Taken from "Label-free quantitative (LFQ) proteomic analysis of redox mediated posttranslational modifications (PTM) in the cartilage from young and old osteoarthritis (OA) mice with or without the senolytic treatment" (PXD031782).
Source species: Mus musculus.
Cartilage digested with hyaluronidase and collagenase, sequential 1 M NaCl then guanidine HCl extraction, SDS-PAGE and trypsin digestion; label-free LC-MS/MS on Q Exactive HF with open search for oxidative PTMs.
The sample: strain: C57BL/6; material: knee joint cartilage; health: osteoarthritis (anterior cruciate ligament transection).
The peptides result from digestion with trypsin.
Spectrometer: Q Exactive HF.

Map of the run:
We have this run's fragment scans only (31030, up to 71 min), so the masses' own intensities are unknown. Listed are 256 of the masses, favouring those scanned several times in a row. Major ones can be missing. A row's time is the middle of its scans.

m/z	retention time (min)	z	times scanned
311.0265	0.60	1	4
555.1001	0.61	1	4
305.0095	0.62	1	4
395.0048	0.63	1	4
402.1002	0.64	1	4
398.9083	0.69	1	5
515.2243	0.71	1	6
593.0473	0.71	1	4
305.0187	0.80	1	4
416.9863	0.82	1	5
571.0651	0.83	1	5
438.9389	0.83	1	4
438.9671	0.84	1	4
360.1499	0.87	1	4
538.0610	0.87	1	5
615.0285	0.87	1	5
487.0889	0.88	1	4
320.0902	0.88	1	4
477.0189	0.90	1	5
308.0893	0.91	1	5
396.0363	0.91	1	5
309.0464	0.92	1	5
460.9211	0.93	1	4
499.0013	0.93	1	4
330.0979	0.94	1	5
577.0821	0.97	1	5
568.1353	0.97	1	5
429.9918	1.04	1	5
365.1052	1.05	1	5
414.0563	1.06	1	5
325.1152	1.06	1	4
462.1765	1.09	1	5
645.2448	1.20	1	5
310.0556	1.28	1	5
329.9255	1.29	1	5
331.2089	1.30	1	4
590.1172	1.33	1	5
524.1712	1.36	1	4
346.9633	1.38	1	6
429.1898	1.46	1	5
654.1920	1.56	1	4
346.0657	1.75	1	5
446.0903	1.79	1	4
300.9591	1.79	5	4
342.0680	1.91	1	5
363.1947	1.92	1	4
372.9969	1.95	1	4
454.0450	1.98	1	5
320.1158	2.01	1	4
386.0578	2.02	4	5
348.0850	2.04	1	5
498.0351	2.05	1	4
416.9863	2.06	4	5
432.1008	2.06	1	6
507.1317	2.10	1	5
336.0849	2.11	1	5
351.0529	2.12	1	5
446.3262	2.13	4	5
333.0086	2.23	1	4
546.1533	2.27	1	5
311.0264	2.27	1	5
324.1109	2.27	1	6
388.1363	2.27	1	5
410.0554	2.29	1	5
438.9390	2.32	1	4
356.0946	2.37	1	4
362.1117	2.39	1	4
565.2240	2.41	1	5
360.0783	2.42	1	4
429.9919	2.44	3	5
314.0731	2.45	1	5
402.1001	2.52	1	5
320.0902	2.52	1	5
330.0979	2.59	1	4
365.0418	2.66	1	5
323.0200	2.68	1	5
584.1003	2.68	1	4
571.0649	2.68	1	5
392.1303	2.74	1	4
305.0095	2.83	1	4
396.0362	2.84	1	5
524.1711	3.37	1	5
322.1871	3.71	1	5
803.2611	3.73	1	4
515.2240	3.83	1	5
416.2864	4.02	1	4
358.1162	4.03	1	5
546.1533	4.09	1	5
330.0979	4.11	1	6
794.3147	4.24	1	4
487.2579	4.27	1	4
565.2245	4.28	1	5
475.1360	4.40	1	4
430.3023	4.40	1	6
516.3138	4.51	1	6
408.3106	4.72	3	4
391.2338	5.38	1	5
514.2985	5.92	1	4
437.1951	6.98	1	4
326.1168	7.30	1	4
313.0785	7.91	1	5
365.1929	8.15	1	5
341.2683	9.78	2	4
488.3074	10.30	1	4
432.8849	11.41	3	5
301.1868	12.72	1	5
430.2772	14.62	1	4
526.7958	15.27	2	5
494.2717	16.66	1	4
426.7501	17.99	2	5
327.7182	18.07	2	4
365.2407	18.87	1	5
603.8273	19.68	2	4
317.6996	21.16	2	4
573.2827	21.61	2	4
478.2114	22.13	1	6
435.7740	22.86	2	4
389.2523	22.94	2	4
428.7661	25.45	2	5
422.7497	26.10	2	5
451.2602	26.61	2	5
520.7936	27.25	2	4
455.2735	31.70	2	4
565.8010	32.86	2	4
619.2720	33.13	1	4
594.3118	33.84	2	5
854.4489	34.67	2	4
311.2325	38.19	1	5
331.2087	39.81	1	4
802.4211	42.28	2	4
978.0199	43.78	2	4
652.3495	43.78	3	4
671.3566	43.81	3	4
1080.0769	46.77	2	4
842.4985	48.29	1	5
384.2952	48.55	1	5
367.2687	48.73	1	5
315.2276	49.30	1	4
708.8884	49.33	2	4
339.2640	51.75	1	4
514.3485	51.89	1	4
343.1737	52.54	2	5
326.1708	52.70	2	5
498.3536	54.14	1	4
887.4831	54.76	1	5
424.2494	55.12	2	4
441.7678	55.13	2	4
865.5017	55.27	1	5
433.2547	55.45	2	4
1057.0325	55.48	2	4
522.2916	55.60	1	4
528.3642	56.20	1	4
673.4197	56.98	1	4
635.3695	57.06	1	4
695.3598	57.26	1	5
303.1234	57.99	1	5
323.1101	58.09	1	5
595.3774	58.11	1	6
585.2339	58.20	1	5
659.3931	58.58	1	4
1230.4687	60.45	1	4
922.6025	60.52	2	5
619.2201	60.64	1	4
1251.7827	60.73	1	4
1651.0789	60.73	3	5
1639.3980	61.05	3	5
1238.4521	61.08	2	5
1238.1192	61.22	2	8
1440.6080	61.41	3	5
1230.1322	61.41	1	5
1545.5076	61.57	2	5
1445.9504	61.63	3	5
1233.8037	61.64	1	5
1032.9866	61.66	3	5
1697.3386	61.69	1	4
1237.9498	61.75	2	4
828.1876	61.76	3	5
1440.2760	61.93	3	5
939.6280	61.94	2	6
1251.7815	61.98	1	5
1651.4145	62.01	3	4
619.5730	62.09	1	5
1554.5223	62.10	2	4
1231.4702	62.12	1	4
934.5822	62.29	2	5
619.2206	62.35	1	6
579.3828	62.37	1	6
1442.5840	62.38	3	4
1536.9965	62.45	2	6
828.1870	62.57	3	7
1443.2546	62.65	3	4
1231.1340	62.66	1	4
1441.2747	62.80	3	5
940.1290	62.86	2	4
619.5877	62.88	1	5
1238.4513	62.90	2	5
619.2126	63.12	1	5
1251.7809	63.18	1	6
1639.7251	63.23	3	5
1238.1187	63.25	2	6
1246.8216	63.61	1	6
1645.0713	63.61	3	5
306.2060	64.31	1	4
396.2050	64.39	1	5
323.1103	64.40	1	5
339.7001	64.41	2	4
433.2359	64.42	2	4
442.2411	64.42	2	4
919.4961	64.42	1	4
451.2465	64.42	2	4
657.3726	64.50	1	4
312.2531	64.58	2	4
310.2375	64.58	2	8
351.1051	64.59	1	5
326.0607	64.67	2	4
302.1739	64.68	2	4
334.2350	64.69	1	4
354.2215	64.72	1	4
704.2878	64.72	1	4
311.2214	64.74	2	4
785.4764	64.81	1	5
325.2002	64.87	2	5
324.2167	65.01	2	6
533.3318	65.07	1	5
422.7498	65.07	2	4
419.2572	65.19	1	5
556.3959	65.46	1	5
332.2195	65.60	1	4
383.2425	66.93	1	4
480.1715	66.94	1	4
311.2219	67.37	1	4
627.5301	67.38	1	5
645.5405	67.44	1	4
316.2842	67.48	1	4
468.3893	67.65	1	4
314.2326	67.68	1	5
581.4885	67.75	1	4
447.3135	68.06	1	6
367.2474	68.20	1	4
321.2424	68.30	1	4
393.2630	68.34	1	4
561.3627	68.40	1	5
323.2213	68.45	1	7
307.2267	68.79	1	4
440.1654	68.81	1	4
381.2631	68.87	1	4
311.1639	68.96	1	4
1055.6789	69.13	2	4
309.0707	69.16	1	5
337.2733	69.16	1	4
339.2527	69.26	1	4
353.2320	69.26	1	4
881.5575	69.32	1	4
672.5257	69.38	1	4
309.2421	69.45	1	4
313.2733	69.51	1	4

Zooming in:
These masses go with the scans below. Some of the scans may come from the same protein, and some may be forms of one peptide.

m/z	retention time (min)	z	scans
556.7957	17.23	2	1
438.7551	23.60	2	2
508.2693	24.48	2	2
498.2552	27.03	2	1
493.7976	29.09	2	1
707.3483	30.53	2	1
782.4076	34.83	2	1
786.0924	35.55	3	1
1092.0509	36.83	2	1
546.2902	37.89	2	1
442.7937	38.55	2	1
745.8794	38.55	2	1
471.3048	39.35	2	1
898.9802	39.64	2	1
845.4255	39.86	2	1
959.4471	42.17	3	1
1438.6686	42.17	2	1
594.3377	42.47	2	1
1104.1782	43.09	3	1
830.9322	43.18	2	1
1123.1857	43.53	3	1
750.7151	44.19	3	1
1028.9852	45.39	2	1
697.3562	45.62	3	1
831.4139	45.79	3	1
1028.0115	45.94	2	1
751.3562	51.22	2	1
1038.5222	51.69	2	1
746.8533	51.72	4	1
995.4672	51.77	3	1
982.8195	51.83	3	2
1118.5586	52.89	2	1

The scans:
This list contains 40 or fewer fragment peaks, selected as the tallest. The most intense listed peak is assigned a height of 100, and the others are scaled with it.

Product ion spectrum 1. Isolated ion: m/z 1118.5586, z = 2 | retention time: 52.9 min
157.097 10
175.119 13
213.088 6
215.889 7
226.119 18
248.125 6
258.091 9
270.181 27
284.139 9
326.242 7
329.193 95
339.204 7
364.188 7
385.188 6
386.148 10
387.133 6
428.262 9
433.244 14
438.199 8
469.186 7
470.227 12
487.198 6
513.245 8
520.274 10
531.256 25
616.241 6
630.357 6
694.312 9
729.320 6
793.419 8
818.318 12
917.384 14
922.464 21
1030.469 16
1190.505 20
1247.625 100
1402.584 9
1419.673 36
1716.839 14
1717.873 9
Candidates:
- [Carbamyl]-IIYSPTVGDPIDEYTTVPGR (prob. 90%)
Protein: Collagen alpha-1(XII) chain (Col12a1, Q60847)
Ion assignments: 175.119 [y1]; 329.193 [y3]; 428.262 [y4]; 630.357 [y6]; 793.419 [y7]; 922.464 [y8]; 1247.625 [y11]; 1419.673 [y13]; 1716.839 [y16]; 157.097 [b1]; 270.181 [b2]; 433.244 [b3]; 520.274 [b4]; 213.088 [internal DP]; 364.188 [internal IYS]; 470.227 [internal PTVGD]

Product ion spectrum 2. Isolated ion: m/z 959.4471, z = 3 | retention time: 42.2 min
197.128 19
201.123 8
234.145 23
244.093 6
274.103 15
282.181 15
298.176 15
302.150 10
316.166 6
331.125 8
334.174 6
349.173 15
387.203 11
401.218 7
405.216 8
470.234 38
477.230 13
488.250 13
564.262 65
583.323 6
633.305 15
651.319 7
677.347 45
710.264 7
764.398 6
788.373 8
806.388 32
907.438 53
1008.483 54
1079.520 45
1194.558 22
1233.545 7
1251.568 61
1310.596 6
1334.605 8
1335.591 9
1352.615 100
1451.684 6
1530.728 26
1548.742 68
Candidates:
- ISVFATYSSGEGEPVTGDATTELSQDSK (prob. 99%)
Protein: Collagen alpha-1(XII) chain (Col12a1, Q60847)
Ion assignments: 234.145 [y2]; 349.173 [y3]; 477.230 [y4]; 564.262 [y5]; 677.347 [y6]; 806.388 [y7]; 907.438 [y8]; 1008.483 [y9]; 1079.520 [y10]; 1194.558 [y11]; 1251.568 [y12]; 1352.615 [y13]; 1451.684 [y14]; 1548.742 [y15]; 201.123 [b2]; 788.373 [y7-H2O]; 1334.605 [y13-H2O]; 1335.591 [y13-NH3]; 1530.728 [y15-H2O]; 282.181 [b3-H2O]; 764.398 [b7-H2O]; 1310.596 [b13-H2O]; 197.128 [internal PV]; 244.093 [internal QD]; 274.103 [internal SGE]; 298.176 [internal PVT]; 316.166 [internal SVF-H2O]; 331.125 [internal SQD]; 334.174 [internal SVF]; 405.216 [internal SVFA]

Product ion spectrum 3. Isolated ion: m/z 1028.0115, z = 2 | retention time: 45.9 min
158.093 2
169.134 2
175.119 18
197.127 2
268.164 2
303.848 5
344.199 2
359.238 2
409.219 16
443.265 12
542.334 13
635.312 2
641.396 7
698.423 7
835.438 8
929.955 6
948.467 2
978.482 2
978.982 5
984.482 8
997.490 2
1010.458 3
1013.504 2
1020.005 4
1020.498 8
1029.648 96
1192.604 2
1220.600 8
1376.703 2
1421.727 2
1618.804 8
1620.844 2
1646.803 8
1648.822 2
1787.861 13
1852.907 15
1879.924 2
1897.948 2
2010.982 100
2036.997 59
Candidates:
- VPAPTNLQFTEVTPESFR with a sodium ion in place of a proton (+21.982 Da) (unlocalised) (prob. 40%)
Protein: Collagen alpha-1(XII) chain (Col12a1, Q60847), if the peptide is right
Ion assignments: 175.119 [y1]; 409.219 [y3]; 635.312 [y5]; 835.438 [y7]; 1787.861 [y15]; 929.955 [y16(2+)]; 978.482 [y17(2+)]; 197.127 [b2]; 268.164 [b3]; 1220.600 [b11]; 1646.803 [b15]; 158.093 [y1-NH3]; 169.134 [a2]; 1192.604 [a11]; 1618.804 [a15]

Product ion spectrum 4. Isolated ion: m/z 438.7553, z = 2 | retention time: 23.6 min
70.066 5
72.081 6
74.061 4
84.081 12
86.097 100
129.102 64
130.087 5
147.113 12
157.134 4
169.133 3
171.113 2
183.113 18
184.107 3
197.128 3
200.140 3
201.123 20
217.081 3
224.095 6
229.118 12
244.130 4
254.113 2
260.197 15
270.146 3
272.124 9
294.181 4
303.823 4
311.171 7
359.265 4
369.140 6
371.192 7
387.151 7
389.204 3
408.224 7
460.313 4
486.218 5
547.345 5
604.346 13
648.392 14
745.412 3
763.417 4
Candidates:
- LDTSTVLK (prob. 99%)
Protein: Collagen alpha-1(XII) chain (Col12a1, Q60847)
Ion assignments: 147.113 [y1]; 260.197 [y2]; 359.265 [y3]; 460.313 [y4]; 547.345 [y5]; 648.392 [y6]; 763.417 [y7]; 229.118 [b2]; 129.102 [y1-H2O]; 130.087 [y1-NH3]; 745.412 [y7-H2O]; 201.123 [a2]; 217.081 [internal DT]; 389.204 [internal TSTV]; 72.081 [imm V]; 74.061 [imm T]; 84.081 [imm K-NH3]; 86.097 [imm L/I]

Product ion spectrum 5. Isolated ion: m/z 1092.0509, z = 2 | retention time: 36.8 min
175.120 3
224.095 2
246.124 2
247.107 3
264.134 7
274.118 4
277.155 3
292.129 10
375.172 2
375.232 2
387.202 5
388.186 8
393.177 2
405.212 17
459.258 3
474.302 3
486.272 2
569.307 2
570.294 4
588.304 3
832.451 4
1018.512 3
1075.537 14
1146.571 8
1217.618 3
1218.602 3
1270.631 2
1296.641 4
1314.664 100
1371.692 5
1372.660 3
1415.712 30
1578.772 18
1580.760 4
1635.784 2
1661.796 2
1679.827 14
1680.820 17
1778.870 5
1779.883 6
Candidates:
- QYLVTYTPAAGGETQEVTVR (prob. 99%)
Protein: Collagen alpha-1(XII) chain (Col12a1, Q60847)
Ion assignments: 175.120 [y1]; 375.232 [y3]; 474.302 [y4]; 832.451 [y7]; 1018.512 [y9]; 1075.537 [y10]; 1146.571 [y11]; 1217.618 [y12]; 1314.664 [y13]; 1415.712 [y14]; 1578.772 [y15]; 1679.827 [y16]; 1778.870 [y17]; 292.129 [b2]; 405.212 [b3]; 1580.760 [b15]; 1296.641 [y13-H2O]; 1661.796 [y16-H2O]; 274.118 [b2-H2O]; 387.202 [b3-H2O]; 388.186 [b3-NH3]; 486.272 [b4-H2O]; 588.304 [b5-NH3]; 264.134 [a2]; 277.155 [internal YL]; 1680.820 [y16 isotope]; 1779.883 [y17 isotope]

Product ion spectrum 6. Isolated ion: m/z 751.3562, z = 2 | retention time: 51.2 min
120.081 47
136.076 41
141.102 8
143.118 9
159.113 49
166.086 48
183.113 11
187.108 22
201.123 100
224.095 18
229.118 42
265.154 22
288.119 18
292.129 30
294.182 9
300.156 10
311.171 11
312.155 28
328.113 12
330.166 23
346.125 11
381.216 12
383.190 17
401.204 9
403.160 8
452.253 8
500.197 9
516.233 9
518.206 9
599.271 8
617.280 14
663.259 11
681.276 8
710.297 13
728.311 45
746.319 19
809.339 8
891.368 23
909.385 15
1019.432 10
Candidates:
- DLTADTEYQISVF (prob. 99%)
Protein: Collagen alpha-1(XII) chain (Col12a1, Q60847)
Ion assignments: 166.086 [y1]; 265.154 [y2]; 229.118 [b2]; 330.166 [b3]; 401.204 [b4]; 516.233 [b5]; 617.280 [b6]; 746.319 [b7]; 909.385 [b8]; 312.155 [b3-H2O]; 383.190 [b4-H2O]; 599.271 [b6-H2O]; 728.311 [b7-H2O]; 891.368 [b8-H2O]; 1019.432 [b9-H2O]; 201.123 [a2]; 159.113 [internal SV-CO]; 187.108 [internal SV]; 288.119 [internal TAD]; 292.129 [internal YQ]; 328.113 [internal DTE-H2O]; 346.125 [internal DTE]; 120.081 [imm F]; 136.076 [imm Y]

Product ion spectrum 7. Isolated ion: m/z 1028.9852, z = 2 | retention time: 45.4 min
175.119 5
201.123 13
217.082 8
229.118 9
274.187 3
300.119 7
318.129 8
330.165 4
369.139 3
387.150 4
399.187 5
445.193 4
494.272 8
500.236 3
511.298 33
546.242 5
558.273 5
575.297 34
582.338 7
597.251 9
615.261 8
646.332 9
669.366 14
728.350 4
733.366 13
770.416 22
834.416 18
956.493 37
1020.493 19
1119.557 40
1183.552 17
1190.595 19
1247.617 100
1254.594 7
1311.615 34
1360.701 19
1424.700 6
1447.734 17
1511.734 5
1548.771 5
Candidates:
- DITDTSIGAYWTSAPGM[Oxidation]VR (prob. 95%)
Protein: Collagen alpha-1(XII) chain (Col12a1, Q60847)
Ion assignments: 175.119 [y1]; 274.187 [y2]; 575.297 [y5]; 646.332 [y6]; 733.366 [y7]; 834.416 [y8]; 1020.493 [y9]; 1183.552 [y10]; 1254.594 [y11]; 1311.615 [y12]; 1424.700 [y13]; 1511.734 [y14]; 229.118 [b2]; 330.165 [b3]; 445.193 [b4]; 546.242 [b5]; 511.298 [y5-CH4SO]; 558.273 [y5-NH3]; 582.338 [y6-CH4SO]; 669.366 [y7-CH4SO]; 770.416 [y8-CH4SO]; 956.493 [y9-CH4SO]; 1119.557 [y10-CH4SO]; 1190.595 [y11-CH4SO]; 1247.617 [y12-CH4SO]; 1360.701 [y13-CH4SO]; 1447.734 [y14-CH4SO]; 1548.771 [y15-CH4SO]; 615.261 [b6-H2O]; 728.350 [b7-H2O]; 201.123 [a2]; 300.119 [internal TDT-H2O]; 318.129 [internal TDT]

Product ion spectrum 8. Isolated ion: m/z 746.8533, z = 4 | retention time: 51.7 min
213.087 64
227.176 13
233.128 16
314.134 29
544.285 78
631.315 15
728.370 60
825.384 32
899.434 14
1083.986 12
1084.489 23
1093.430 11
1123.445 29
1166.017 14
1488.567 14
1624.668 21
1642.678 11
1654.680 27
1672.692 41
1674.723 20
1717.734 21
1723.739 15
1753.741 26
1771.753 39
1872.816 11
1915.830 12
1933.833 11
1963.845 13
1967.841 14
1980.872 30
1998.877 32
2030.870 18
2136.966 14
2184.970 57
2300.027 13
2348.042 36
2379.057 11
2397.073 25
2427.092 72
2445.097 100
Candidates:
- LIPDTPYSVNIVALYSDGEGNPSPSQGR plus a calcium ion in place of two protons (+37.947 Da), site not determined (prob. 40%)
Protein: Collagen alpha-1(XII) chain (Col12a1, Q60847), if the peptide is right
Ion assignments: 544.285 [y5]; 631.315 [y6]; 728.370 [y7]; 899.434 [y9]; 1123.445 [y11]; 1488.567 [y14]; 1672.692 [y16]; 1771.753 [y17]; 1998.877 [y19]; 2184.970 [y21]; 2348.042 [y22]; 2445.097 [y23]; 227.176 [b2]; 825.384 [y8-NH3]; 1654.680 [y16-H2O]; 1753.741 [y17-H2O]; 1980.872 [y19-H2O]; 1083.986 [y21-H2O(2+)]; 1084.489 [y21-NH3(2+)]; 1166.017 [y22-NH3(2+)]; 2427.092 [y23-H2O]; 213.087 [internal PD]; 314.134 [internal PDT]

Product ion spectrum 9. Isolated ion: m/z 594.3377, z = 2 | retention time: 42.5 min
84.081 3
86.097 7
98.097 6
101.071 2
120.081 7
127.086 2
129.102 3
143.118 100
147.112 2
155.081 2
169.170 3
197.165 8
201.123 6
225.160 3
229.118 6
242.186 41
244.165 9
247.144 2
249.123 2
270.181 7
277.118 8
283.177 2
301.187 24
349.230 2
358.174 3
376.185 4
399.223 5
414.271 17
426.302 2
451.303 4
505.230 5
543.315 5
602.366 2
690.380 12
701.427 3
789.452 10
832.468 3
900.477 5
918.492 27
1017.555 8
Candidates:
- [Carbamidomethyl]-IVEVFEIGPK (prob. 85%)
Protein: Collagen alpha-1(XII) chain (Col12a1, Q60847)
Ion assignments: 147.112 [y1]; 244.165 [y2]; 301.187 [y3]; 414.271 [y4]; 543.315 [y5]; 690.380 [y6]; 789.452 [y7]; 918.492 [y8]; 1017.555 [y9]; 270.181 [b2]; 399.223 [b3]; 129.102 [y1-H2O]; 283.177 [y3-H2O]; 900.477 [y8-H2O]; 143.118 [a1]; 242.186 [a2]; 127.086 [internal GP-CO]; 155.081 [internal GP]; 201.123 [internal VE-CO]; 229.118 [internal VE]; 247.144 [internal VF]; 249.123 [internal FE-CO]; 277.118 [internal FE]; 358.174 [internal EVF-H2O]; 376.185 [internal EVF]; 505.230 [internal EVFE]; 84.081 [imm K-NH3]; 86.097 [imm L/I]; 120.081 [imm F]

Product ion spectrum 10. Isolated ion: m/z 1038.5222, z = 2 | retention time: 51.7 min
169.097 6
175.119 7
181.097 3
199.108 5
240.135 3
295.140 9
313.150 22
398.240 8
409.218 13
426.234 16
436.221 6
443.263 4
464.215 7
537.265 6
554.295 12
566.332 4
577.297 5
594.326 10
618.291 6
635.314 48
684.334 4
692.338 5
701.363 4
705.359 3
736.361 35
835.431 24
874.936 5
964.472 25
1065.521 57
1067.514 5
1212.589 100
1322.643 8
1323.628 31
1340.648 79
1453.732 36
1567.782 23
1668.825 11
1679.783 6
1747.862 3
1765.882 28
Candidates:
- [Carbamyl]-VPAPTNLQFTEVTPESFR (prob. 80%)
Protein: Collagen alpha-1(XII) chain (Col12a1, Q60847), if the peptide is right
Ion assignments: 175.119 [y1]; 409.218 [y3]; 635.314 [y5]; 736.361 [y6]; 835.431 [y7]; 964.472 [y8]; 1065.521 [y9]; 1212.589 [y10]; 1340.648 [y11]; 1453.732 [y12]; 1567.782 [y13]; 1668.825 [y14]; 1765.882 [y15]; 240.135 [b2]; 618.291 [y5-NH3]; 1322.643 [y11-H2O]; 1323.628 [y11-NH3]; 1747.862 [y15-H2O]; 874.936 [y15-NH3(2+)]; 169.097 [internal PA]; 181.097 [internal PT-H2O]; 199.108 [internal PT]; 295.140 [internal PTN-H2O]; 313.150 [internal PTN]; 426.234 [internal PTNL]; 554.295 [internal PTNLQ]; 594.326 [internal PAPTNL]; 701.363 [internal PTNLQF]

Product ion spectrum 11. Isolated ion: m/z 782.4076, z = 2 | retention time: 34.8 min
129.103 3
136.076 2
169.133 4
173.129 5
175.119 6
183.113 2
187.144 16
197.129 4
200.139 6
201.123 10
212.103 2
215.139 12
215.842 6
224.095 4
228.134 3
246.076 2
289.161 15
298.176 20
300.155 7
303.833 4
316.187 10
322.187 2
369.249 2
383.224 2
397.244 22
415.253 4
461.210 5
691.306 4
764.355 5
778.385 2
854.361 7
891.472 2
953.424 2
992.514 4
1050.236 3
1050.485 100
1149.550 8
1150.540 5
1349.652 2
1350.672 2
Candidates:
- TITVVPVYTEGDGGR (prob. 99%)
Protein: Collagen alpha-1(XII) chain (Col12a1, Q60847)
Ion assignments: 175.119 [y1]; 289.161 [y3]; 461.210 [y5]; 691.306 [y7]; 854.361 [y8]; 953.424 [y9]; 1050.485 [y10]; 1149.550 [y11]; 1349.652 [y13]; 215.139 [b2]; 316.187 [b3]; 415.253 [b4]; 197.129 [b2-H2O]; 298.176 [b3-H2O]; 397.244 [b4-H2O]; 187.144 [a2]; 173.129 [internal TV-CO]; 183.113 [internal TV-H2O]; 201.123 [internal TV]; 136.076 [imm Y]

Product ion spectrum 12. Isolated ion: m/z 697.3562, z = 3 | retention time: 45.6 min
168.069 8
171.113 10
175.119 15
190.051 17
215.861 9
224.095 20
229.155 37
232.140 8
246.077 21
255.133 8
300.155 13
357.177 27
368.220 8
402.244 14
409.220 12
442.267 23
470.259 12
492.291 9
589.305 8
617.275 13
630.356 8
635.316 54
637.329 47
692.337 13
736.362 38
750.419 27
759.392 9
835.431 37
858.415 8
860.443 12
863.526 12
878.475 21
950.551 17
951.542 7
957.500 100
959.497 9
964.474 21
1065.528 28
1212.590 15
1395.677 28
Candidates:
- [Carbamidomethyl]-VPAPTNLQFTEVTPESFR (prob. 65%)
Protein: Collagen alpha-1(XII) chain (Col12a1, Q60847), if the peptide is right
Ion assignments: 175.119 [y1]; 409.220 [y3]; 635.316 [y5]; 736.362 [y6]; 835.431 [y7]; 964.474 [y8]; 1065.528 [y9]; 1212.590 [y10]; 637.329 [b6]; 750.419 [b7]; 878.475 [b8]

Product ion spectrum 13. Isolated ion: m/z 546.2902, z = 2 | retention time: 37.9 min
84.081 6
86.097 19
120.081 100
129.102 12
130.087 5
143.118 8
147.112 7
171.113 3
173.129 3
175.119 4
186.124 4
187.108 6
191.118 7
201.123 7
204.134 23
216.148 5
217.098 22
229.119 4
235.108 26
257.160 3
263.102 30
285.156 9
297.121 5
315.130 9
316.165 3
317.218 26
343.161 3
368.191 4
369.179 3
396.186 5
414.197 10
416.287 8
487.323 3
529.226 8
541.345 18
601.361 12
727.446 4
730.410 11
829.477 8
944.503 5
Candidates:
- FDVENAVLGK (prob. 99%)
Protein: Coagulation factor XIII A chain (F13a1, Q8BH61)
Ion assignments: 147.112 [y1]; 204.134 [y2]; 317.218 [y3]; 416.287 [y4]; 487.323 [y5]; 601.361 [y6]; 730.410 [y7]; 829.477 [y8]; 944.503 [y9]; 263.102 [b2]; 129.102 [y1-H2O]; 130.087 [y1-NH3]; 186.124 [y2-H2O]; 187.108 [y2-NH3]; 235.108 [a2]; 143.118 [internal AV-CO]; 171.113 [internal AV]; 201.123 [internal VE-CO]; 229.119 [internal VE]; 285.156 [internal NAV]; 297.121 [internal ENA-H2O]; 315.130 [internal ENA]; 343.161 [internal VEN]; 414.197 [internal VENA]; 84.081 [imm K-NH3]; 86.097 [imm L/I]; 120.081 [imm F]

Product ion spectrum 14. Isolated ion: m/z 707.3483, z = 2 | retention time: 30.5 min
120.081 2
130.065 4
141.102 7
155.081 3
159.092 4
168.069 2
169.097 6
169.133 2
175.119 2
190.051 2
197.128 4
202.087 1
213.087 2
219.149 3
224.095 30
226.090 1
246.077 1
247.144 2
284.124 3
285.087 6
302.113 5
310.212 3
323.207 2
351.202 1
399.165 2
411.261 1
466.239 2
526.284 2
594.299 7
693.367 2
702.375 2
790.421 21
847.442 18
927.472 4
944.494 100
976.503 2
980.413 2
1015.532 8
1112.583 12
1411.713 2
Candidates:
- WDPAPGPVQQYR (prob. 99%)
Protein: Collagen alpha-1(XII) chain (Col12a1, Q60847)
Ion assignments: 175.119 [y1]; 466.239 [y3]; 594.299 [y4]; 693.367 [y5]; 790.421 [y6]; 847.442 [y7]; 944.494 [y8]; 1015.532 [y9]; 1112.583 [y10]; 302.113 [b2]; 399.165 [b3]; 927.472 [y8-NH3]; 141.102 [internal PA-CO]; 155.081 [internal PG]; 169.097 [internal PA]; 169.133 [internal PV-CO]; 197.128 [internal PV]; 213.087 [internal DP]; 284.124 [internal DPA]; 351.202 [internal PGPV]; 159.092 [imm W]

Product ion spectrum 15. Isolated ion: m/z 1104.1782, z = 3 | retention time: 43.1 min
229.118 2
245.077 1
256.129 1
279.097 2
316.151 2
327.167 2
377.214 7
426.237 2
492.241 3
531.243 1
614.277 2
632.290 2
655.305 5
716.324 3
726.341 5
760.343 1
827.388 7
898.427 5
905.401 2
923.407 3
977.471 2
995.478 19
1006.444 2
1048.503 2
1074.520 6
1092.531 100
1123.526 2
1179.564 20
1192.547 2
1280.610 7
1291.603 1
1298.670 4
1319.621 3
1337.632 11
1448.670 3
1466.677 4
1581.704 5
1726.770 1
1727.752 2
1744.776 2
Candidates:
- DLSSQTQYTVSVSAVYDEGTSPPATAYDTTR (prob. 99%)
Protein: Collagen alpha-1(XII) chain (Col12a1, Q60847)
Ion assignments: 377.214 [y3]; 492.241 [y4]; 655.305 [y5]; 726.341 [y6]; 827.388 [y7]; 898.427 [y8]; 995.478 [y9]; 1092.531 [y10]; 1179.564 [y11]; 1280.610 [y12]; 1337.632 [y13]; 1466.677 [y14]; 1581.704 [y15]; 1744.776 [y16]; 229.118 [b2]; 316.151 [b3]; 531.243 [b5]; 632.290 [b6]; 760.343 [b7]; 923.407 [b8]; 1123.526 [b10]; 977.471 [y9-H2O]; 1074.520 [y10-H2O]; 1319.621 [y13-H2O]; 1448.670 [y14-H2O]; 1726.770 [y16-H2O]; 1727.752 [y16-NH3]; 614.277 [b6-H2O]; 905.401 [b8-H2O]; 1006.444 [b9-H2O]; 1192.547 [b11-H2O]; 245.077 [internal DE]; 279.097 [internal YD]

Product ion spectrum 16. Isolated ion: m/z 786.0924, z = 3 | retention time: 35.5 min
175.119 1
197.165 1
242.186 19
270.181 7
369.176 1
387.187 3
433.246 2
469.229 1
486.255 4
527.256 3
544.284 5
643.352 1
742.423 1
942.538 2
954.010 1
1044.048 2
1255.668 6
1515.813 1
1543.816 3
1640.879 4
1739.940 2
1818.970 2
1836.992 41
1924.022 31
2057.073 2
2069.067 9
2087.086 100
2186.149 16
Candidates:
- [Carbamidomethyl]-IVYSPVAGTRPSESIVVPGNTR (prob. 85%)
Protein: Collagen alpha-1(XII) chain (Col12a1, Q60847)
Ion assignments: 175.119 [y1]; 544.284 [y5]; 643.352 [y6]; 742.423 [y7]; 942.538 [y9]; 1255.668 [y12]; 1640.879 [y16]; 1739.940 [y17]; 1836.992 [y18]; 1924.022 [y19]; 2087.086 [y20]; 1044.048 [y20(2+)]; 2186.149 [y21]; 270.181 [b2]; 433.246 [b3]; 527.256 [y5-NH3]; 1818.970 [y18-H2O]; 954.010 [y19-NH3(2+)]; 2069.067 [y20-H2O]; 242.186 [a2]

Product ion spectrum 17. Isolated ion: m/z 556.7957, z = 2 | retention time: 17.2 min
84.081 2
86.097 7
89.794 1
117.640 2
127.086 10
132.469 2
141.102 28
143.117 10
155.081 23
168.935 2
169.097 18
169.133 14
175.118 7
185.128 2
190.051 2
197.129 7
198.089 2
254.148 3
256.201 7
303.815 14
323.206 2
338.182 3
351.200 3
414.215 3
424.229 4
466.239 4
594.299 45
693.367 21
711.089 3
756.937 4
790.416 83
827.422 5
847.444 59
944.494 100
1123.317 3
Compared with scan 14, the neutral mass is about 301.11 Da lighter. The peaks in common include scan 14's y1, y3, y4, y5, y6, y7 and y8.
Candidates:
- PAPGPVQQYR (prob. 99%)
Protein: Collagen alpha-1(XII) chain (Col12a1, Q60847)
Ion assignments: 175.118 [y1]; 338.182 [y2]; 466.239 [y3]; 594.299 [y4]; 693.367 [y5]; 790.416 [y6]; 847.444 [y7]; 424.229 [y7(2+)]; 944.494 [y8]; 169.097 [b2]; 141.102 [a2]; 127.086 [internal PG-CO]; 155.081 [internal PG]; 169.133 [internal PV-CO]; 197.129 [internal PV]; 254.148 [internal GPV]; 351.200 [internal PGPV]

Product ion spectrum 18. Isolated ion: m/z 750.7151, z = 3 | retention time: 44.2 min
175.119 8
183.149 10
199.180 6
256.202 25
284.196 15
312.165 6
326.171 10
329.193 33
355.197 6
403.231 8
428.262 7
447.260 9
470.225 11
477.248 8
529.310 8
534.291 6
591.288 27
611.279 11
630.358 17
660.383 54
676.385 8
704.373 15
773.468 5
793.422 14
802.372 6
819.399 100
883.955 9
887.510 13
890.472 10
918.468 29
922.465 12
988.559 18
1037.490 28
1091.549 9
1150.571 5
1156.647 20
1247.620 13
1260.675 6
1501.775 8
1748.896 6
Against scan 1, this peptide measures about 14.02 Da heavier. Recurring here: that scan's y1, y3, y4, y6, y7, y8 and y11. Moved by the same mass: scan 1's b2 to 284.196, b3 to 447.260, b4 to 534.291.
Candidates:
- [Carbamidomethyl]-IIYSPTVGDPIDEYTTVPGR (prob. 70%)
Protein: Collagen alpha-1(XII) chain (Col12a1, Q60847), if the peptide is right
Ion assignments: 175.119 [y1]; 329.193 [y3]; 428.262 [y4]; 529.310 [y5]; 630.358 [y6]; 793.422 [y7]; 922.465 [y8]; 1037.490 [y9]; 1150.571 [y10]; 1247.620 [y11]; 284.196 [b2]; 447.260 [b3]; 534.291 [b4]; 312.165 [y3-NH3]; 256.202 [a2]; 326.171 [internal DPI]; 355.197 [internal PTVG]; 470.225 [internal PTVGD]

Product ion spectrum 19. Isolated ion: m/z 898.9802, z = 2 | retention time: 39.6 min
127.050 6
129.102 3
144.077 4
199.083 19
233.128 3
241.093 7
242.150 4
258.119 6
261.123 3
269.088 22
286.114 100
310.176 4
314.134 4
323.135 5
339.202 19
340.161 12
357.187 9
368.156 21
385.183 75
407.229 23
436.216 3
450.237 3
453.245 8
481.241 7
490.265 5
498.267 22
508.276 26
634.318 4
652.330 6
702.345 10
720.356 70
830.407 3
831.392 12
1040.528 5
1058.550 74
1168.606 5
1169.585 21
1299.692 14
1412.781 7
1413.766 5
Candidates:
- [Carbamidomethyl]-NNVILQPLQPDTPYK (prob. 70%)
Protein: Collagen alpha-1(XII) chain (Col12a1, Q60847), if the peptide is right
Ion assignments: 310.176 [y2]; 407.229 [y3]; 508.276 [y4]; 720.356 [y6]; 1058.550 [y9]; 1299.692 [y11]; 1412.781 [y12]; 286.114 [b2]; 385.183 [b3]; 498.267 [b4]; 129.102 [y1-H2O]; 490.265 [y4-H2O]; 702.345 [y6-H2O]; 830.407 [y7-H2O]; 831.392 [y7-NH3]; 1168.606 [y10-H2O]; 1169.585 [y10-NH3]; 269.088 [b2-NH3]; 368.156 [b3-NH3]; 481.241 [b4-NH3]; 144.077 [a1]; 258.119 [a2]; 357.187 [a3]; 233.128 [internal PY-CO]; 242.150 [internal LQ]; 261.123 [internal PY]; 314.134 [internal PDT]; 339.202 [internal LQP]; 652.330 [internal PLQPDT]

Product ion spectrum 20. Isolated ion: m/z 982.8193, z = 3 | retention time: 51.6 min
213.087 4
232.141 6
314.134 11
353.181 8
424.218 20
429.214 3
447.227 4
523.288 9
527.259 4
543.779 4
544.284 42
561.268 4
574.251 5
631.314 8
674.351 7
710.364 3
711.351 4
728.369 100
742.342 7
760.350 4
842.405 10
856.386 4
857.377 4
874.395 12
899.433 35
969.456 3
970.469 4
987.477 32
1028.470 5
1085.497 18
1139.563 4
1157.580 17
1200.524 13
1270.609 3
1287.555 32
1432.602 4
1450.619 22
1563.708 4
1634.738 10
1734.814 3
Candidates:
- LIPDTPYSVNIVALYSDGEGNPSPSQGR (prob. 99%)
Protein: Collagen alpha-1(XII) chain (Col12a1, Q60847)
Ion assignments: 232.141 [y2]; 447.227 [y4]; 544.284 [y5]; 631.314 [y6]; 728.369 [y7]; 842.405 [y8]; 899.433 [y9]; 1028.470 [y10]; 1085.497 [y11]; 1200.524 [y12]; 1287.555 [y13]; 1450.619 [y14]; 1563.708 [y15]; 1634.738 [y16]; 527.259 [y5-NH3]; 710.364 [y7-H2O]; 1432.602 [y14-H2O]; 213.087 [internal PD]; 314.134 [internal PDT]; 561.268 [internal PYSVN]; 574.251 [internal PDTPY]; 674.351 [internal PYSVNI]

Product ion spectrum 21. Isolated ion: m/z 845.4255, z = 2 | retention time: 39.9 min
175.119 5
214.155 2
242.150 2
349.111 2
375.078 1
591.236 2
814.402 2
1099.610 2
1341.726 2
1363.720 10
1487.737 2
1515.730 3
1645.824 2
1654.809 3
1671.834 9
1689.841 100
Candidates:
- GPGDLEAPTNLVISER, carrying a sodium ion in place of a proton (+21.982 Da) at an undetermined site (prob. 40%)
Protein: Collagen alpha-1(XII) chain (Col12a1, Q60847), if the peptide is right
Ion assignments: 175.119 [y1]; 1099.610 [y10]; 1363.720 [y12]; 591.236 [b6]; 1515.730 [b15]; 1487.737 [a15]; 1689.841 [p]

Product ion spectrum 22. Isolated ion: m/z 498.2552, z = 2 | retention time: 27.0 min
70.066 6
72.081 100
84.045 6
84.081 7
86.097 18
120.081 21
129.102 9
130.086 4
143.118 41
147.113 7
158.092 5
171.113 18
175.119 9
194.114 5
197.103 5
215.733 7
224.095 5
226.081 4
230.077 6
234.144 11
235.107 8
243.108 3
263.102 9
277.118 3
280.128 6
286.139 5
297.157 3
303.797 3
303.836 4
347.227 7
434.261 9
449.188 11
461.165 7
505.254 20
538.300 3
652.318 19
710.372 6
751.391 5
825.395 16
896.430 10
Candidates:
- VADFESLSK (prob. 99%)
Protein: Collagen alpha-1(XII) chain (Col12a1, Q60847)
Ion assignments: 147.113 [y1]; 234.144 [y2]; 347.227 [y3]; 434.261 [y4]; 710.372 [y6]; 825.395 [y7]; 896.430 [y8]; 171.113 [b2]; 286.139 [b3]; 129.102 [y1-H2O]; 130.086 [y1-NH3]; 143.118 [a2]; 235.107 [internal DF-CO]; 263.102 [internal DF]; 277.118 [internal FE]; 72.081 [imm V]; 84.045 [imm E-H2O]; 84.081 [imm K-NH3]; 86.097 [imm L/I]; 120.081 [imm F]

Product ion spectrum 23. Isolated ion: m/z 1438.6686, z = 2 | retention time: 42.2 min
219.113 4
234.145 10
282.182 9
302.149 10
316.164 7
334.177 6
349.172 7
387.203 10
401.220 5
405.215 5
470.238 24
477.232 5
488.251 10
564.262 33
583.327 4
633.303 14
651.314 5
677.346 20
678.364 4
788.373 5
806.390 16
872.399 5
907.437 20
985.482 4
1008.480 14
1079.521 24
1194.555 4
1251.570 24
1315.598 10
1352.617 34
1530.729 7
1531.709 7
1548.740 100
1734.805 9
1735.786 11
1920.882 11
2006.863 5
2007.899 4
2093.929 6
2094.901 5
Same neutral mass as scan 2, at another charge and at about the same time. Shared peaks include that scan's y7, y8, y9, y10, y11, y12, y13 and y15.
Candidates:
- ISVFATYSSGEGEPVTGDATTELSQDSK (prob. 99%)
Protein: Collagen alpha-1(XII) chain (Col12a1, Q60847)
Ion assignments: 234.145 [y2]; 349.172 [y3]; 477.232 [y4]; 564.262 [y5]; 677.346 [y6]; 806.390 [y7]; 907.437 [y8]; 1008.480 [y9]; 1079.521 [y10]; 1194.555 [y11]; 1251.570 [y12]; 1352.617 [y13]; 1548.740 [y15]; 1734.805 [y17]; 1920.882 [y19]; 2007.899 [y20]; 788.373 [y7-H2O]; 1530.729 [y15-H2O]; 1531.709 [y15-NH3]; 282.182 [b3-H2O]; 219.113 [internal FA]; 316.164 [internal SVF-H2O]; 334.177 [internal SVF]; 405.215 [internal SVFA]

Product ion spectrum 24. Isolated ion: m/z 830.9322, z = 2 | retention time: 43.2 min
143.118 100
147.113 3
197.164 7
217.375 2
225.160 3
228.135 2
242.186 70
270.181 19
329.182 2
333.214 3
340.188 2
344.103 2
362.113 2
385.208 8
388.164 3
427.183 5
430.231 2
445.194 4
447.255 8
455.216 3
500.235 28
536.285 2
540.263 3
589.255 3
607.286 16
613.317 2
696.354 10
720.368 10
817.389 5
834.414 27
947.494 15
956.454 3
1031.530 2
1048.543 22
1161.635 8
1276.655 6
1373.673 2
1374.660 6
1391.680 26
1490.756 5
Candidates:
- [Carbamidomethyl]-IVDDLTINLC[Carbamidomethyl]NSVK (prob. 70%)
Protein: Collagen alpha-1(XII) chain (Col12a1, Q60847), if the peptide is right
Ion assignments: 147.113 [y1]; 333.214 [y3]; 447.255 [y4]; 607.286 [y5]; 720.368 [y6]; 834.414 [y7]; 947.494 [y8]; 1048.543 [y9]; 1161.635 [y10]; 1276.655 [y11]; 1391.680 [y12]; 1490.756 [y13]; 270.181 [b2]; 385.208 [b3]; 500.235 [b4]; 613.317 [b5]; 430.231 [y4-NH3]; 817.389 [y7-NH3]; 1373.673 [y12-H2O]; 1374.660 [y12-NH3]; 143.118 [a1]; 242.186 [a2]; 228.135 [internal IN]; 329.182 [internal TIN]; 344.103 [internal C[Carbamidomethyl]NS-H2O]; 362.113 [internal C[Carbamidomethyl]NS]; 388.164 [internal NLC[Carbamidomethyl]]; 445.194 [internal DDLT]

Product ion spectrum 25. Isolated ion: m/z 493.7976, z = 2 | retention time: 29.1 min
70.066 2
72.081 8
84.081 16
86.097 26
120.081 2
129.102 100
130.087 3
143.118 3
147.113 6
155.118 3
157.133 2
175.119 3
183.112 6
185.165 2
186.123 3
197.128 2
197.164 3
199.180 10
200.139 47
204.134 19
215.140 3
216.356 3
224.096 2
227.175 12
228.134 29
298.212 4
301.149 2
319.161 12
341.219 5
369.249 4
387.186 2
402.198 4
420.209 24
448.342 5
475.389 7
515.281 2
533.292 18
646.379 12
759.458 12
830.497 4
Candidates:
- [Carbamidomethyl]-VAIIITDGK (prob. 85%)
Protein: Collagen alpha-1(XII) chain (Col12a1, Q60847)
Ion assignments: 147.113 [y1]; 204.134 [y2]; 319.161 [y3]; 420.209 [y4]; 533.292 [y5]; 646.379 [y6]; 759.458 [y7]; 830.497 [y8]; 228.134 [b2]; 341.219 [b3]; 130.087 [y1-NH3]; 186.123 [y2-H2O]; 301.149 [y3-H2O]; 402.198 [y4-H2O]; 515.281 [y5-H2O]; 129.102 [a1]; 200.139 [a2]; 197.128 [internal IT-H2O]; 199.180 [internal II-CO]; 215.140 [internal IT]; 227.175 [internal II]; 298.212 [internal AII]; 387.186 [internal ITDG]; 72.081 [imm V]; 84.081 [imm K-NH3]; 86.097 [imm L/I]

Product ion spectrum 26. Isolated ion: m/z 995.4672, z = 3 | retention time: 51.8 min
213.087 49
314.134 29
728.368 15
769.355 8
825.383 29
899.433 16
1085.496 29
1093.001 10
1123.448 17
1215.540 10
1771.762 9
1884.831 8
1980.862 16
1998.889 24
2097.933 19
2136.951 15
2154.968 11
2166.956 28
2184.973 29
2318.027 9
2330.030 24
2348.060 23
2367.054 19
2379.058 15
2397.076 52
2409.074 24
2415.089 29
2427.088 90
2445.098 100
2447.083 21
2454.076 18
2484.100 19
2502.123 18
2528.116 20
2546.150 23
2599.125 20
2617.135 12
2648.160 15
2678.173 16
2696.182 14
Candidates:
- LIPDTPYSVNIVALYSDGEGNPSPSQGR, carrying a calcium ion in place of two protons (+37.947 Da) at an undetermined site (prob. 40%)
Protein: Collagen alpha-1(XII) chain (Col12a1, Q60847), if the peptide is right
Ion assignments: 728.368 [y7]; 899.433 [y9]; 1085.496 [y11]; 1771.762 [y17]; 1884.831 [y18]; 1998.889 [y19]; 2097.933 [y20]; 2184.973 [y21]; 1093.001 [y21(2+)]; 2348.060 [y22]; 2445.098 [y23]; 2546.150 [y24]; 825.383 [y8-NH3]; 1980.862 [y19-H2O]; 2166.956 [y21-H2O]; 2330.030 [y22-H2O]; 2427.088 [y23-H2O]; 2528.116 [y24-H2O]; 213.087 [internal PD]; 314.134 [internal PDT]

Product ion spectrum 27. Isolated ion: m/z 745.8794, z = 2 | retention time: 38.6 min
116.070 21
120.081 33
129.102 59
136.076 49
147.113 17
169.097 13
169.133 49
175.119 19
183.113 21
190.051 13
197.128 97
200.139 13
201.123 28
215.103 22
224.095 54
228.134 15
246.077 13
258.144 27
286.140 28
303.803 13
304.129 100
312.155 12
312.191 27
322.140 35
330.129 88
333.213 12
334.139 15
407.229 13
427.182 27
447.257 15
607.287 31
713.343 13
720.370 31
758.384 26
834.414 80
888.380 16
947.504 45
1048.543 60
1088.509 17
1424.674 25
Candidates:
- VDDLTINLC[Carbamidomethyl]NSVK (prob. 99%)
Protein: Collagen alpha-1(XII) chain (Col12a1, Q60847)
Ion assignments: 147.113 [y1]; 333.213 [y3]; 447.257 [y4]; 607.287 [y5]; 720.370 [y6]; 834.414 [y7]; 947.504 [y8]; 1048.543 [y9]; 215.103 [b2]; 330.129 [b3]; 129.102 [y1-H2O]

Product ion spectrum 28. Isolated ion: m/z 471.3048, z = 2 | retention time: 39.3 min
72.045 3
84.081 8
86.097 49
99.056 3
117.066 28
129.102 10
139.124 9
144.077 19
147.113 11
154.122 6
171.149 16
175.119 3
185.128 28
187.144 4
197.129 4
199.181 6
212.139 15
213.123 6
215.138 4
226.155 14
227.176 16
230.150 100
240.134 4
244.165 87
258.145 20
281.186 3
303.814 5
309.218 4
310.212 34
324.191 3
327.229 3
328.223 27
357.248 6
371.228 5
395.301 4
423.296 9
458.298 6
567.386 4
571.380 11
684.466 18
Candidates:
- [Carbamidomethyl]-SIILTIPK (prob. 70%)
Protein: Coagulation factor XIII A chain (F13a1, Q8BH61), if the peptide is right
Ion assignments: 147.113 [y1]; 244.165 [y2]; 357.248 [y3]; 458.298 [y4]; 571.380 [y5]; 684.466 [y6]; 258.145 [b2]; 371.228 [b3]; 129.102 [y1-H2O]; 226.155 [y2-H2O]; 240.134 [b2-H2O]; 117.066 [a1]; 230.150 [a2]; 187.144 [internal LT-CO]; 197.129 [internal LT-H2O]; 199.181 [internal II-CO]; 215.138 [internal LT]; 227.176 [internal II]; 310.212 [internal ILT-H2O]; 328.223 [internal ILT]; 84.081 [imm K-NH3]; 86.097 [imm L/I]

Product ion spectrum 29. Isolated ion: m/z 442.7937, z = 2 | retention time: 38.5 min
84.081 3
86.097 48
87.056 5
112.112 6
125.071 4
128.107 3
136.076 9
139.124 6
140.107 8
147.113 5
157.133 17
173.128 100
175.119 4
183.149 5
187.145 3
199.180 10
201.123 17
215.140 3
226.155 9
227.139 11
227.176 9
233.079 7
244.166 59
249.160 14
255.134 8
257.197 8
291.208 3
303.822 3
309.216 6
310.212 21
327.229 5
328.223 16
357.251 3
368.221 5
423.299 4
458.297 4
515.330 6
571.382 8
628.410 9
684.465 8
Candidates:
- SIILTIPK (prob. 99%)
Protein: Coagulation factor XIII A chain (F13a1, Q8BH61)
Ion assignments: 147.113 [y1]; 244.166 [y2]; 357.251 [y3]; 458.297 [y4]; 571.382 [y5]; 684.465 [y6]; 201.123 [b2]; 226.155 [y2-H2O]; 227.139 [y2-NH3]; 173.128 [a2]; 187.145 [internal LT-CO]; 199.180 [internal II-CO]; 215.140 [internal LT]; 227.176 [internal II]; 310.212 [internal ILT-H2O]; 328.223 [internal ILT]; 84.081 [imm K-NH3]; 86.097 [imm L/I]

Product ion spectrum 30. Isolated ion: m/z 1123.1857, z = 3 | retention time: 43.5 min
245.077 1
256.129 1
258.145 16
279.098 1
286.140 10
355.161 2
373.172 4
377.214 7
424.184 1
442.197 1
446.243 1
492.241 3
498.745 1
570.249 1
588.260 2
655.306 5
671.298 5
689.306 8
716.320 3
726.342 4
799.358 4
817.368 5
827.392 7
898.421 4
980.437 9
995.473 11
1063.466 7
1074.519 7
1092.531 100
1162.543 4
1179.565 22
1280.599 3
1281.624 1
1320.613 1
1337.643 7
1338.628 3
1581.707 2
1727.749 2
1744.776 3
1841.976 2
Compared with scan 15, this peptide measures about 57.02 Da heavier. The peaks in common include that scan's y8, y9, y10, y11, y12, y13, y15 and y16. Moved by the same mass: that scan's b2 to 286.140, b3 to 373.172, b5 to 588.260, b6 to 689.306, b7 to 817.368.
Candidates:
- [Carbamidomethyl]-DLSSQTQYTVSVSAVYDEGTSPPATAYDTTR (prob. 75%)
Protein: Collagen alpha-1(XII) chain (Col12a1, Q60847), if the peptide is right
Ion assignments: 377.214 [y3]; 492.241 [y4]; 655.306 [y5]; 726.342 [y6]; 827.392 [y7]; 898.421 [y8]; 995.473 [y9]; 1092.531 [y10]; 1179.565 [y11]; 1280.599 [y12]; 1337.643 [y13]; 1581.707 [y15]; 1744.776 [y16]; 286.140 [b2]; 373.172 [b3]; 588.260 [b5]; 689.306 [b6]; 817.368 [b7]; 980.437 [b8]; 1074.519 [y10-H2O]; 1320.613 [y13-NH3]; 1727.749 [y16-NH3]; 355.161 [b3-H2O]; 442.197 [b4-H2O]; 570.249 [b5-H2O]; 671.298 [b6-H2O]; 799.358 [b7-H2O]; 1063.466 [b9-H2O]; 1162.543 [b10-H2O]; 258.145 [a2]; 245.077 [internal DE]; 279.098 [internal YD]

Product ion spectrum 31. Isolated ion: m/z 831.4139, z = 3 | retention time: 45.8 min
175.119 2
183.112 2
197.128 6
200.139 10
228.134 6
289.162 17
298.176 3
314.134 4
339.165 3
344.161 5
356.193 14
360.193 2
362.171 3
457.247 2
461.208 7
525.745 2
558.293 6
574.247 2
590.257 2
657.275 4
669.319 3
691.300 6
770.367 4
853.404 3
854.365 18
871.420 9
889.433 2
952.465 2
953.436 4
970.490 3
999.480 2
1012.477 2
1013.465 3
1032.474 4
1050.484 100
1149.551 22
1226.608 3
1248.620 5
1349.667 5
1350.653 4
Against scan 11, the neutral mass is about 928.42 Da heavier. The peaks in common include that scan's y3, y5, y7, y8, y9, y10, y11 and y13.
Candidates:
- NLQPDTPYTITVVPVYTEGDGGR (prob. 99%)
Protein: Collagen alpha-1(XII) chain (Col12a1, Q60847)
Ion assignments: 175.119 [y1]; 289.162 [y3]; 461.208 [y5]; 590.257 [y6]; 691.300 [y7]; 854.365 [y8]; 953.436 [y9]; 1050.484 [y10]; 525.745 [y10(2+)]; 1149.551 [y11]; 1248.620 [y12]; 1349.667 [y13]; 228.134 [b2]; 356.193 [b3]; 669.319 [b6]; 1032.474 [y10-H2O]; 339.165 [b3-NH3]; 1012.477 [b9-H2O]; 1013.465 [b9-NH3]; 1226.608 [b11-H2O]; 200.139 [a2]; 197.128 [internal VP]; 314.134 [internal PDT]; 344.161 [internal TPY-H2O]; 360.193 [internal PVY]; 362.171 [internal TPY]; 574.247 [internal PDTPY]

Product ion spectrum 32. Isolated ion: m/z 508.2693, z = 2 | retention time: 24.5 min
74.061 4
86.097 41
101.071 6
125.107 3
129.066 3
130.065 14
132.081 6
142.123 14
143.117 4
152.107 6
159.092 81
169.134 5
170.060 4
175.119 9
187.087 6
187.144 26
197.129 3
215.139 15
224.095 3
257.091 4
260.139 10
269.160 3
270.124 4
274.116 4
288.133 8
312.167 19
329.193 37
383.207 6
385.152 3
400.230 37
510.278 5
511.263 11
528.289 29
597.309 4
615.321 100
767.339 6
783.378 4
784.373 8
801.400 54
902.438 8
Candidates:
- LTWSQAPGR (prob. 99%)
Protein: Collagen alpha-1(XII) chain (Col12a1, Q60847)
Ion assignments: 175.119 [y1]; 329.193 [y3]; 400.230 [y4]; 528.289 [y5]; 615.321 [y6]; 801.400 [y7]; 215.139 [b2]; 312.167 [y3-NH3]; 511.263 [y5-NH3]; 597.309 [y6-H2O]; 784.373 [y7-NH3]; 197.129 [b2-H2O]; 383.207 [b3-H2O]; 187.144 [a2]; 260.139 [internal TW-CO]; 270.124 [internal TW-H2O]; 288.133 [internal TW]; 74.061 [imm T]; 86.097 [imm L/I]; 101.071 [imm Q]; 159.092 [imm W]

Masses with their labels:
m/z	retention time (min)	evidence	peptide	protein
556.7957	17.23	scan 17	PAPGPVQQYR	Col12a1
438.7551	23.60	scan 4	LDTSTVLK	Col12a1
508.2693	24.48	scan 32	LTWSQAPGR	Col12a1
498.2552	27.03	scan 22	VADFESLSK	Col12a1
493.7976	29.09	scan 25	[Carbamidomethyl]-VAIIITDGK	Col12a1
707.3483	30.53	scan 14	WDPAPGPVQQYR	Col12a1
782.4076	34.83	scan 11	TITVVPVYTEGDGGR	Col12a1
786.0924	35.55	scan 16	[Carbamidomethyl]-IVYSPVAGTRPSESIVVPGNTR	Col12a1
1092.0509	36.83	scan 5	QYLVTYTPAAGGETQEVTVR	Col12a1
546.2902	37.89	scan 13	FDVENAVLGK	F13a1
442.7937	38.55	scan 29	SIILTIPK	F13a1
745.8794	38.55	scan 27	VDDLTINLC[Carbamidomethyl]NSVK	Col12a1
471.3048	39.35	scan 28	[Carbamidomethyl]-SIILTIPK (uncertain)	F13a1, if the peptide is right
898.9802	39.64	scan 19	[Carbamidomethyl]-NNVILQPLQPDTPYK (uncertain)	Col12a1, if the peptide is right
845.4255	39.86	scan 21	GPGDLEAPTNLVISER plus a sodium ion in place of a proton (+21.982 Da), site not determined (only a guess)	Col12a1, if the peptide is right
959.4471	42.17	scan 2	ISVFATYSSGEGEPVTGDATTELSQDSK	Col12a1
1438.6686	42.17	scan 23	ISVFATYSSGEGEPVTGDATTELSQDSK	Col12a1
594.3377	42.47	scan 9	[Carbamidomethyl]-IVEVFEIGPK	Col12a1
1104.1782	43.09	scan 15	DLSSQTQYTVSVSAVYDEGTSPPATAYDTTR	Col12a1
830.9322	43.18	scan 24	[Carbamidomethyl]-IVDDLTINLC[Carbamidomethyl]NSVK (uncertain)	Col12a1, if the peptide is right
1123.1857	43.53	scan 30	[Carbamidomethyl]-DLSSQTQYTVSVSAVYDEGTSPPATAYDTTR (uncertain)	Col12a1, if the peptide is right
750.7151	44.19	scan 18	[Carbamidomethyl]-IIYSPTVGDPIDEYTTVPGR (uncertain)	Col12a1, if the peptide is right
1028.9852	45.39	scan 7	DITDTSIGAYWTSAPGM[Oxidation]VR	Col12a1
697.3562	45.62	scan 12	[Carbamidomethyl]-VPAPTNLQFTEVTPESFR (uncertain)	Col12a1, if the peptide is right
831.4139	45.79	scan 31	NLQPDTPYTITVVPVYTEGDGGR	Col12a1
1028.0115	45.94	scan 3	VPAPTNLQFTEVTPESFR plus a sodium ion in place of a proton (+21.982 Da), site not determined (only a guess)	Col12a1, if the peptide is right
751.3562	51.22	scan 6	DLTADTEYQISVF	Col12a1
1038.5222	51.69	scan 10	[Carbamyl]-VPAPTNLQFTEVTPESFR (uncertain)	Col12a1, if the peptide is right
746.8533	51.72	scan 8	LIPDTPYSVNIVALYSDGEGNPSPSQGR plus a calcium ion in place of two protons (+37.947 Da), site not determined (only a guess)	Col12a1, if the peptide is right
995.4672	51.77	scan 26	LIPDTPYSVNIVALYSDGEGNPSPSQGR with a calcium ion in place of two protons (+37.947 Da) (unlocalised) (only a guess)	Col12a1, if the peptide is right
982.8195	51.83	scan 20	LIPDTPYSVNIVALYSDGEGNPSPSQGR	Col12a1
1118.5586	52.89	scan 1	[Carbamyl]-IIYSPTVGDPIDEYTTVPGR	Col12a1

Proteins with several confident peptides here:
- Scans 1, 2, 4, 5, 6, 7, 9, 11, 14, 15, 16, 17, 20, 22, 23, 25, 27, 31 and 32: 18 peptides of Collagen alpha-1(XII) chain (Col12a1, Q60847). These scans cover residues 244-252, 393-405, 741-749, 843-862, 915-933, 973-1000, 1225-1234, 1358-1366, 1368-1380, 1435-1442, 1623-1653, 1904-1926, 1956-1989, 1996-2023 and 2059-2078 of its 3120 residues. Scans 3, 8, 10, 12, 18, 19, 21, 24, 26 and 30 may belong here too.
- Scans 13 and 29: 2 peptides of Coagulation factor XIII A chain (F13a1, Q8BH61). These scans cover residues 523-532 and 625-632 of its 732 residues. Scan 28 may belong here too.